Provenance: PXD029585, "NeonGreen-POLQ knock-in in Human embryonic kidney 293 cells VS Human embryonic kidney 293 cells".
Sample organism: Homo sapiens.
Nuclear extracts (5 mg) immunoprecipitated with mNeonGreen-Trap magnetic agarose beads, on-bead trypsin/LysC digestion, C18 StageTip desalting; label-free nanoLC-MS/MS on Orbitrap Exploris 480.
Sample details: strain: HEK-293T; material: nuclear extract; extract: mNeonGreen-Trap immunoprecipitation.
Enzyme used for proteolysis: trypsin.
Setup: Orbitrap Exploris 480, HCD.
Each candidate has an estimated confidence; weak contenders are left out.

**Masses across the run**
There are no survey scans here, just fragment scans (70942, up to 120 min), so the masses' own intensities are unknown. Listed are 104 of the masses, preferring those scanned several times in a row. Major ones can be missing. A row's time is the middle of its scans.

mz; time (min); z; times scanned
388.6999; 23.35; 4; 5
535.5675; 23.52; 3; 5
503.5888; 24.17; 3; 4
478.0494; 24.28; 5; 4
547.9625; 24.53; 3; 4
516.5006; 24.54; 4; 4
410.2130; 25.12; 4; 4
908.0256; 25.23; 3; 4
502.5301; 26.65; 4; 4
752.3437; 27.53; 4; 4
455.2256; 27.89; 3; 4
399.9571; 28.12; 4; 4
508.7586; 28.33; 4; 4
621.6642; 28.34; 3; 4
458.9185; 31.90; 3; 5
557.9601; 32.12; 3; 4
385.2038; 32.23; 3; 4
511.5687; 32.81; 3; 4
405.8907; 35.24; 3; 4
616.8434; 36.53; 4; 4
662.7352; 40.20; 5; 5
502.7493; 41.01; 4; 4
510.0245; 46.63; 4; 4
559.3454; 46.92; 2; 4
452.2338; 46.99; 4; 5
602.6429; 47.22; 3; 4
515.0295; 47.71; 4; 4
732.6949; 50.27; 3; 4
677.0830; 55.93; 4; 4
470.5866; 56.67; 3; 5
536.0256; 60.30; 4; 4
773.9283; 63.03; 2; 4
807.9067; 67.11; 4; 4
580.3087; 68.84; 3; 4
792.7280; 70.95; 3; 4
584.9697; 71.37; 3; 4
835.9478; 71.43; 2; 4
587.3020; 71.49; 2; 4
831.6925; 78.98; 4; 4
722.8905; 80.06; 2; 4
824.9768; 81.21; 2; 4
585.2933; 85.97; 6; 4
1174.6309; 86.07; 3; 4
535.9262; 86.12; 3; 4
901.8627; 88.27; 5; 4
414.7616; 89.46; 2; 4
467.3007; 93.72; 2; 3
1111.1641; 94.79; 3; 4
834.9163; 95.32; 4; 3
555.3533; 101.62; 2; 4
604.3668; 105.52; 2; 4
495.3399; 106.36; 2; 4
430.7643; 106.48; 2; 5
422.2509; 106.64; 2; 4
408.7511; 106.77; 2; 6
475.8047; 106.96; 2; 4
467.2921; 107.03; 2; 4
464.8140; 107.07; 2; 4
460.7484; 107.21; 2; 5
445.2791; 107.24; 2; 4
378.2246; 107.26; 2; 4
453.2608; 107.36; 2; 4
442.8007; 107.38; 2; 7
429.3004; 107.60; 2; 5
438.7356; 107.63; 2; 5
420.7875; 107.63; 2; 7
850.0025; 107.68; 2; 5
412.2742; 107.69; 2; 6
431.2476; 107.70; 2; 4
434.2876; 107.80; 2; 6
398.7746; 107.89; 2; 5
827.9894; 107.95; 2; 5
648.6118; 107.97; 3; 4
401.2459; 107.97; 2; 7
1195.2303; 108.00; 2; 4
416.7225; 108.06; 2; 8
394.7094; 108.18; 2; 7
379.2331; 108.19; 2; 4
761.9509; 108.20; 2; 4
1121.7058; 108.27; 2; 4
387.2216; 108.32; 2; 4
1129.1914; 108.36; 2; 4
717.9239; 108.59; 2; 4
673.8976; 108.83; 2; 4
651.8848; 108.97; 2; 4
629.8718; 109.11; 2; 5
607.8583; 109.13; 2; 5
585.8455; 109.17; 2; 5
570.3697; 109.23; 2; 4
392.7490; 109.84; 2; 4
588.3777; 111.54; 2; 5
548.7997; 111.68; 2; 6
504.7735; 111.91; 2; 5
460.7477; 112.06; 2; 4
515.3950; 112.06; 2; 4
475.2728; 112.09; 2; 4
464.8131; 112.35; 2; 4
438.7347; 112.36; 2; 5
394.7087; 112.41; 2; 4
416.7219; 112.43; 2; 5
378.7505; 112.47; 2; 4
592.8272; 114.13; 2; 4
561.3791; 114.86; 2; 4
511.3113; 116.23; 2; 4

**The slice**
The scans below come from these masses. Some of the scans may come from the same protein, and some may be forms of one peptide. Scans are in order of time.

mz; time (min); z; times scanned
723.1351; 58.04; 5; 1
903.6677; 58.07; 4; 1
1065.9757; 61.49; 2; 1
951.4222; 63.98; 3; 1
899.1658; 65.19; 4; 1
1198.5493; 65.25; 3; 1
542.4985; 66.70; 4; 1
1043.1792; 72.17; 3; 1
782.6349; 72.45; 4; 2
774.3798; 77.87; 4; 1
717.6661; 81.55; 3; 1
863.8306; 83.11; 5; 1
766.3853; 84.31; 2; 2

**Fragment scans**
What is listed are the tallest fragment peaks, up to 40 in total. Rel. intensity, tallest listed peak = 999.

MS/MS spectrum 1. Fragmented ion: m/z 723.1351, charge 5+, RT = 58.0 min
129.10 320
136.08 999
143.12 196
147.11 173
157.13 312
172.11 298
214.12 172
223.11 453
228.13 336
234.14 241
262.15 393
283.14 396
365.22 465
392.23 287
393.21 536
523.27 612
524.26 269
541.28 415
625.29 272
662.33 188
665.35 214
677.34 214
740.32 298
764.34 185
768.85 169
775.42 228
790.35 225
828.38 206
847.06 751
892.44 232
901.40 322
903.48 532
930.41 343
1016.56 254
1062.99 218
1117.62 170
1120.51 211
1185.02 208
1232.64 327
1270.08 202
Proposed peptides:
  LNVCVSKQPAIM[+15.9949]PGQSYGLEDGSCSYKDFSESR | low
Peak labels:
Y immonium 136.08
b2+ 228.13
y2+ 262.15
y5+ 625.29
y6+ 740.32
Likely also present: VNDTIQIDLETGK/2 at m/z 723.38, with y1+ 147.11, b2+ 214.12, y6+ 662.33, y7+ 775.42, y8+ 903.48, y9+ 1016.56, y11+ 1232.64

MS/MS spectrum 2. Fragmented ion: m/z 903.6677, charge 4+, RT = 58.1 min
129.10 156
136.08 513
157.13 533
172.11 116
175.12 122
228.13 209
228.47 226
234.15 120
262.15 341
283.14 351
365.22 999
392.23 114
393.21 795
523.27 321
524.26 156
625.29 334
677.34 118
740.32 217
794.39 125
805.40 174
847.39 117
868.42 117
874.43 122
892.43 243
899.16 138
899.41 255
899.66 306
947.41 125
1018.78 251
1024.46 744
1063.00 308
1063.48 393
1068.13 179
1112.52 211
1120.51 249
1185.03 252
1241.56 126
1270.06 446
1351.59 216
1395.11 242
Proposed peptides:
  LNVCVSKQPAIM[+15.9949]PGQSYGLEDGSCSYKDFSESR | low
Peak labels:
Y immonium 136.08
y1+ 175.12
b2+ 228.13
y2+ 262.15
int PGQ 283.14
y5+ 625.29
y6+ 740.32
y7+ 868.42
prec-H2O++++ 899.16
prec-NH3++++ 899.41
prec-NH3++++ isotope 899.66

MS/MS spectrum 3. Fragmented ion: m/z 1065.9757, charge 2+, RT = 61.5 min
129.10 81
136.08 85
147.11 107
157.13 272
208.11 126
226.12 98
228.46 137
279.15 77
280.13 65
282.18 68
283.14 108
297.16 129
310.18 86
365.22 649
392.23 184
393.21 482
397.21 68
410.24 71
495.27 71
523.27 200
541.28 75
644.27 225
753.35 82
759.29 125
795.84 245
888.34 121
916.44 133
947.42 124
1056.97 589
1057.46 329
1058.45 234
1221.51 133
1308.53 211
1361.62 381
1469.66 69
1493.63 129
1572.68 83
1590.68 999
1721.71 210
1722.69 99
Proposed peptides:
  QPAIMPGQSYGLEDGSCSYK | high
Peak labels:
y1-H2O+ 129.10
Y immonium 136.08
y1+ 147.11
b2-H2O+ 208.11
b2+ 226.12
b3-H2O+ 279.15
b3-NH3+ 280.13
int PAI 282.18
int PGQ 283.14
b3+ 297.16
y2+ 310.18
b4-H2O+ 392.23
b4-NH3+ 393.21
y3+ 397.21
b4+ 410.24
b5-H2O+ 523.27
b5+ 541.28
y6+ 644.27
y7+ 759.29
y15++ 795.84
y8+ 888.34
prec-H2O++ 1056.97
prec-NH3++ 1057.46
y10+ 1058.45
y11+ 1221.51
y12+ 1308.53
y14+ 1493.63
y15-H2O+ 1572.68
y15+ 1590.68
y16+ 1721.71

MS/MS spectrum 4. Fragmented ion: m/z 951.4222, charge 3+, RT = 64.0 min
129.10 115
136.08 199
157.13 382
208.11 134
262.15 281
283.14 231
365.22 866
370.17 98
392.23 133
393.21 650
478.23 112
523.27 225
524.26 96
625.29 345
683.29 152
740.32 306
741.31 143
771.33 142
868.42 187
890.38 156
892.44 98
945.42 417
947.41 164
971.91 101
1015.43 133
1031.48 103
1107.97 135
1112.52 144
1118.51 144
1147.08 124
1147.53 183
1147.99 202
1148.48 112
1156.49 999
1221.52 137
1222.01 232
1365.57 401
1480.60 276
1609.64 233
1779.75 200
Compared with scan 3, the neutral mass is about 721.31 Da heavier. Moved by the same mass: scan 3's y1+ to 868.42 (y7+ here), y2+ to 1031.48 (y8+ here), y3+ to 1118.51 (y9+ here), y6+ to 1365.57 (y12+ here), y7+ to 1480.60 (y13+ here).
Proposed peptides:
  QPAIMPGQSYGLEDGSCSYKDFSESR | high
Peak labels:
Y immonium 136.08
b2-H2O+ 208.11
y2+ 262.15
int PGQ 283.14
int PGQS 370.17
b4-H2O+ 392.23
b4-NH3+ 393.21
y4+ 478.23
b5-H2O+ 523.27
y5+ 625.29
y12++ 683.29
y6+ 740.32
y7+ 868.42
y16++ 890.38
b9-H2O+ 892.44
prec-H2O+++ 945.42
y17++ 971.91
y18++ 1015.43
y8+ 1031.48
y20++ 1107.97
b11-H2O+ 1112.52
y9+ 1118.51
y21++ 1156.49
y10+ 1221.52
y22++ 1222.01
y12+ 1365.57
y13+ 1480.60
y14+ 1609.64
y16+ 1779.75

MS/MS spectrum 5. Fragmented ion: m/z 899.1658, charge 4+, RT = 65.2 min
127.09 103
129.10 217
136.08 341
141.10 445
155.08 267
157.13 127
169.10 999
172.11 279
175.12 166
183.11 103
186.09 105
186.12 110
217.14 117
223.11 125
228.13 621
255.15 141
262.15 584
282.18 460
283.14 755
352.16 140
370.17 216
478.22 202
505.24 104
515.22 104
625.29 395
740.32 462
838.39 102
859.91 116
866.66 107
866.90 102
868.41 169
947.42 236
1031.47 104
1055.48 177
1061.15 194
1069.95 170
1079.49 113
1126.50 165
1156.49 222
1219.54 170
Proposed peptides:
  LNVCVS[-18.0106]KQPAIM[+15.9949]PGQSYGLEDGSCSYKDFSESR | very low
Peak labels:
Y immonium 136.08
y1+ 175.12
b2+ 228.13
y2+ 262.15
int PAI 282.18
int PGQ 283.14
int PGQS 370.17
y4+ 478.22
y5+ 625.29
y6+ 740.32
y7+ 868.41
y29+++ 1055.48
y21++ 1156.49

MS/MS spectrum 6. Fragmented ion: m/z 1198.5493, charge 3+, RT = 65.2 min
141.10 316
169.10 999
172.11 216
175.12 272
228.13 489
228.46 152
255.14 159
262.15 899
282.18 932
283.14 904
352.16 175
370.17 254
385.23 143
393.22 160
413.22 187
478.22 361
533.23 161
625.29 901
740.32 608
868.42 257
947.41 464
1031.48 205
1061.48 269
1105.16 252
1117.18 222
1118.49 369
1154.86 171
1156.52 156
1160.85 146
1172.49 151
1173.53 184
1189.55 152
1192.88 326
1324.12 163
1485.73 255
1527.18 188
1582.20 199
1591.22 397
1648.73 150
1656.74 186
Proposed peptides:
  LNVCVSKQPAIM[+15.9949]PGQSYGLED[-18.0106]GSCSYKDFSESR | very low
  LNVCVS[-18.0106]KQPAIM[+15.9949]PGQSYGLEDGSCSYKDFSESR | very low
  LNVCVSKQPAIM[+15.9949]PGQS[-18.0106]YGLEDGSCSYKDFSESR | very low
  LNVCVSKQPAIM[+15.9949]PGQSYGLEDGS[-18.0106]CSYKDFSESR | very low
Same sequence; the site is what is uncertain.
Peak labels (first sequence):
y1+ 175.12
b2+ 228.13
y2+ 262.15
int PAI 282.18
int PGQ 283.14
int PGQS 370.17
y4+ 478.22
int PGQSY 533.23
y5+ 625.29
y6+ 740.32
y7+ 868.42
y8+ 1031.48
y32+++ 1160.85
prec-NH3+++ 1192.88

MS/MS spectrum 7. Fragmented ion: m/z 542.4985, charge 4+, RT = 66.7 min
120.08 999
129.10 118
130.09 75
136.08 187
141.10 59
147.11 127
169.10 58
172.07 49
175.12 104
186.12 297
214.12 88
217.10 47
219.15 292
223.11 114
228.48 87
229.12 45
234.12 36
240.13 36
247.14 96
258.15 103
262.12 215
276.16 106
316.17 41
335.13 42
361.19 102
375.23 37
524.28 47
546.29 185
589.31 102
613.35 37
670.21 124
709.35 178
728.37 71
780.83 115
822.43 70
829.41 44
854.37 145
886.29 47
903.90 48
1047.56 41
Proposed peptides:
  M[+15.9949]NCDRVFNVFCLYGNVEK | fairly high
Peak labels:
F immonium 120.08
y1-H2O+ 129.10
y1-NH3+ 130.09
Y immonium 136.08
y1+ 147.11
int GN 172.07
int NV-CO 186.12
int NV 214.12
int VF-CO 219.15
int VE 229.12
int FN-CO 234.12
int VF 247.14
y2-H2O+ 258.15
int FN 262.12
y2+ 276.16
int YGN 335.13
int VFN 361.19
y3+ 375.23
y5+ 546.29
y6+ 709.35
y7+ 822.43

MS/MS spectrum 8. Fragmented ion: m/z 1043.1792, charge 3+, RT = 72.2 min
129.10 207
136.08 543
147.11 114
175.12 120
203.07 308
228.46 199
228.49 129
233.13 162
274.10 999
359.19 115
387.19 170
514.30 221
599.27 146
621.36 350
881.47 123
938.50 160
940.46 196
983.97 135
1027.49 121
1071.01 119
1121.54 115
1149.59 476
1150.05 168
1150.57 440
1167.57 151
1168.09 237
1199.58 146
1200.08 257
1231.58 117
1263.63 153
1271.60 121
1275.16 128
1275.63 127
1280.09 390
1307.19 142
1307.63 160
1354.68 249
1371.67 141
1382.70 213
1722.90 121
Proposed peptides:
  SDALETLGFLNHYQM[+15.9949]KNPNGPYPYTLK | fairly high
Peak labels:
y1-H2O+ 129.10
Y immonium 136.08
y1+ 147.11
b2+ 203.07
b3+ 274.10
a4+ 359.19
b4+ 387.19
b6-H2O+ 599.27
y5+ 621.36
y7+ 881.47
y8+ 938.50
y16++ 983.97
y10+ 1149.59
y20++ 1199.58
y20++ isotope 1200.08
y11+ 1263.63

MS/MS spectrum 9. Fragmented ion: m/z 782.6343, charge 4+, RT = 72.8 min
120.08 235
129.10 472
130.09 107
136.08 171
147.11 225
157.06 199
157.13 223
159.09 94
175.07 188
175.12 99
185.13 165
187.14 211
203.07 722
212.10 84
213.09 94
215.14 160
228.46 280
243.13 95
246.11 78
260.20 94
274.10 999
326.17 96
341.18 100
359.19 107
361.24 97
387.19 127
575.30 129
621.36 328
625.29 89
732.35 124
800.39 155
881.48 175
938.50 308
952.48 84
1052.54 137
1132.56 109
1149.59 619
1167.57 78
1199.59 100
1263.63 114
The same neutral mass as scan 8, at another charge. The peaks in common include scan 8's b4+, y1+, y5+, y7+, y8+, y10+, y11+ and y20++.
Proposed peptides:
  SDALETLGFLNHYQM[+15.9949]KNPNGPYPYTLK | high
Peak labels:
F immonium 120.08
y1-H2O+ 129.10
y1-NH3+ 130.09
Y immonium 136.08
y1+ 147.11
int AL-CO 157.13
a2+ 175.07
int AL 185.13
int TL-CO 187.14
b2+ 203.07
int NP 212.10
int TL 215.14
int LE 243.13
a3+ 246.11
y2+ 260.20
b3+ 274.10
a4+ 359.19
y3+ 361.24
b4+ 387.19
y10++ 575.30
y5+ 621.36
y7+ 881.48
y8+ 938.50
y9+ 1052.54
y10-NH3+ 1132.56
y10+ 1149.59
y20++ 1199.59
y11+ 1263.63

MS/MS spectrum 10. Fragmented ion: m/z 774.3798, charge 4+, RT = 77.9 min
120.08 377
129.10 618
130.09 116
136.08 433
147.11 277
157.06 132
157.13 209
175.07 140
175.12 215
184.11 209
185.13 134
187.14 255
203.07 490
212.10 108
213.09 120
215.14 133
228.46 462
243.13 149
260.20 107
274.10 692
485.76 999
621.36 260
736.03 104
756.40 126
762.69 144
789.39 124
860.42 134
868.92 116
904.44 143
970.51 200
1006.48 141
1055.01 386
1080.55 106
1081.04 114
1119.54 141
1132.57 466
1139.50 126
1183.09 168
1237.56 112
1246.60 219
Proposed peptides:
  SDALETLGFLNHYQMKNPN[-17.0265]GPYPYTLK | very low
Peak labels:
F immonium 120.08
y1-H2O+ 129.10
y1-NH3+ 130.09
Y immonium 136.08
y1+ 147.11
int AL-CO 157.13
a2+ 175.07
int NP-CO 184.11
int AL 185.13
int TL-CO 187.14
b2+ 203.07
int NP 212.10
int TL 215.14
int LE 243.13
y2+ 260.20
b3+ 274.10
y5+ 621.36
y22+++ 860.42
y18++ 1081.04
y10+ 1132.57
y20++ 1183.09
b22++ 1237.56
y11+ 1246.60

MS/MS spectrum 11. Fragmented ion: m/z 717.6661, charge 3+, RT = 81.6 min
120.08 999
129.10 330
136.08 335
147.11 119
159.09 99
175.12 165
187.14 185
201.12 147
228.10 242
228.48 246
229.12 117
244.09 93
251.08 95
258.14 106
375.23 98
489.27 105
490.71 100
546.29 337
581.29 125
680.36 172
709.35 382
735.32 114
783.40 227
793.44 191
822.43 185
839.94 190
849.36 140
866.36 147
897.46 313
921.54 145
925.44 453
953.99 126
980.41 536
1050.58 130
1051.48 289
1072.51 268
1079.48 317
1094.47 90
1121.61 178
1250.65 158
Relative to scan 7, this peptide measures about 15.99 Da lighter. The peaks in common include scan 7's y1+, y3+, y5+, y6+ and y7+.
Proposed peptides:
  MNCDRVFNVFCLYGNVEK | high
Peak labels:
F immonium 120.08
y1-H2O+ 129.10
Y immonium 136.08
y1+ 147.11
int VE-CO 201.12
int VE 229.12
int FC 251.08
y2-H2O+ 258.14
y3+ 375.23
y4+ 489.27
b8++ 490.71
y5+ 546.29
y6+ 709.35
y7+ 822.43
b7+ 866.36
y8+ 925.44
b8+ 980.41
a9+ 1051.48
y9+ 1072.51
b9+ 1079.48
Likely also present: GSTLDLSDLEAEKLVMFQR/3 at m/z 718.04, with y1+ 175.12, y4+ 581.29, y5+ 680.36, y6+ 793.44, y8+ 1050.58, y9+ 1121.61, y10+ 1250.65

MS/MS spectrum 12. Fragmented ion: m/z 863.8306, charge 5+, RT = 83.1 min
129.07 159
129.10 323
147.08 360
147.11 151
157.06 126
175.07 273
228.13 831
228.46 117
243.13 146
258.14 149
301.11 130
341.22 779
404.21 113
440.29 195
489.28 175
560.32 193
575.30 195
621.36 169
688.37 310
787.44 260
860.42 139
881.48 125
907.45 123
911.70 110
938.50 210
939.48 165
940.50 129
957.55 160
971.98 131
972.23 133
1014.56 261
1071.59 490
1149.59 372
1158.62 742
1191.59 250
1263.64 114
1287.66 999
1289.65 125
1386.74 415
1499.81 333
Compared with scan 8, the neutral mass is about 1187.60 Da heavier. Shared peaks include scan 8's y1+, y5+, y7+, y8+, y10+ and y11+.
Proposed peptides:
  SSSGLLEWESKSDALETLGFLNHYQMKNPNGPYPYTLK | fairly high
Peak labels:
y1-H2O+ 129.10
a2+ 147.08
y1+ 147.11
b2-H2O+ 157.06
b2+ 175.07
int SGL 258.14
b4-H2O+ 301.11
y10++ 575.30
y5+ 621.36
b8+ 860.42
y7+ 881.48
y15++ 907.45
y8+ 938.50
y10+ 1149.59
y20++ 1191.59
y11+ 1263.64
y22-H2O++ 1289.65

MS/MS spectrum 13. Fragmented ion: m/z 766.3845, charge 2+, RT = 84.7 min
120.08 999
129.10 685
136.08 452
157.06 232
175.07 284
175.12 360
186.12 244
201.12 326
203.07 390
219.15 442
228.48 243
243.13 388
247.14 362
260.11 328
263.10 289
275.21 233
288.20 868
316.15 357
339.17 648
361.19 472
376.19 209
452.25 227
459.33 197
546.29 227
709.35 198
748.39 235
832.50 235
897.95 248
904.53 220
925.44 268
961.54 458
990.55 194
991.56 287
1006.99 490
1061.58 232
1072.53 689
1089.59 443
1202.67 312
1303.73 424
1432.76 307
Compared with scan 11, this peptide measures about 619.22 Da lighter. Shared peaks include scan 11's y5+, y6+ and y8+. Moved by the same mass: scan 11's b7+ to 247.14 (b2+ here), b8+ to 361.19 (b3+ here).
Proposed peptides:
  VFNVFCLYGNVEK | high
Peak labels:
F immonium 120.08
y1-H2O+ 129.10
Y immonium 136.08
a2+ 219.15
b2+ 247.14
b3+ 361.19
y5+ 546.29
y6+ 709.35
y8+ 925.44
Likely also present: SDLEMQYETLQEELMALKK/3 at m/z 767.05, with b2+ 203.07, y2+ 275.21, b3+ 316.15, y4+ 459.33, y7+ 832.50, y8+ 961.54, y9+ 1089.59, y11+ 1303.73, y12+ 1432.76

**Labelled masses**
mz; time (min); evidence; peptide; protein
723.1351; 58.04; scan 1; LNVCVSKQPAIM[+15.9949]PGQSYGLEDGSCSYKDFSESR (uncertain); HNRNPL, if the peptide is right
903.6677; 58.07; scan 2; LNVCVSKQPAIM[+15.9949]PGQSYGLEDGSCSYKDFSESR (uncertain); HNRNPL, if the peptide is right
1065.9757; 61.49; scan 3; QPAIMPGQSYGLEDGSCSYK; HNRNPL
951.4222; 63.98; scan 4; QPAIMPGQSYGLEDGSCSYKDFSESR; HNRNPL
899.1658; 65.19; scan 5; LNVCVS[-18.0106]KQPAIM[+15.9949]PGQSYGLEDGSCSYKDFSESR (only a guess); HNRNPL, if the peptide is right
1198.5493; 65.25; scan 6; LNVCVSKQPAIM[+15.9949]PGQSYGLED[-18.0106]GSCSYKDFSESR (only a guess); HNRNPL, if the peptide is right
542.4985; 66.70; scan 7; M[+15.9949]NCDRVFNVFCLYGNVEK; HNRNPL
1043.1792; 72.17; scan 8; SDALETLGFLNHYQM[+15.9949]KNPNGPYPYTLK; HNRNPL
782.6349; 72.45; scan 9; SDALETLGFLNHYQM[+15.9949]KNPNGPYPYTLK; HNRNPL
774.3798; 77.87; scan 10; SDALETLGFLNHYQMKNPN[-17.0265]GPYPYTLK (only a guess); HNRNPL, if the peptide is right
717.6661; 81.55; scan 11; MNCDRVFNVFCLYGNVEK; HNRNPL
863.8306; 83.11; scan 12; SSSGLLEWESKSDALETLGFLNHYQMKNPNGPYPYTLK; HNRNPL
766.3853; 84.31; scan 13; VFNVFCLYGNVEK; HNRNPL

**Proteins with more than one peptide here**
- Scans 3, 4, 7, 8, 9, 11, 12 and 13: 6 peptides of Heterogeneous nuclear ribonucleoprotein L (HNRNPL, P14866). These scans cover residues 394-411, 456-481 and 542-579 of its 589 residues. Scans 1, 2, 5, 6 and 10 may belong here too.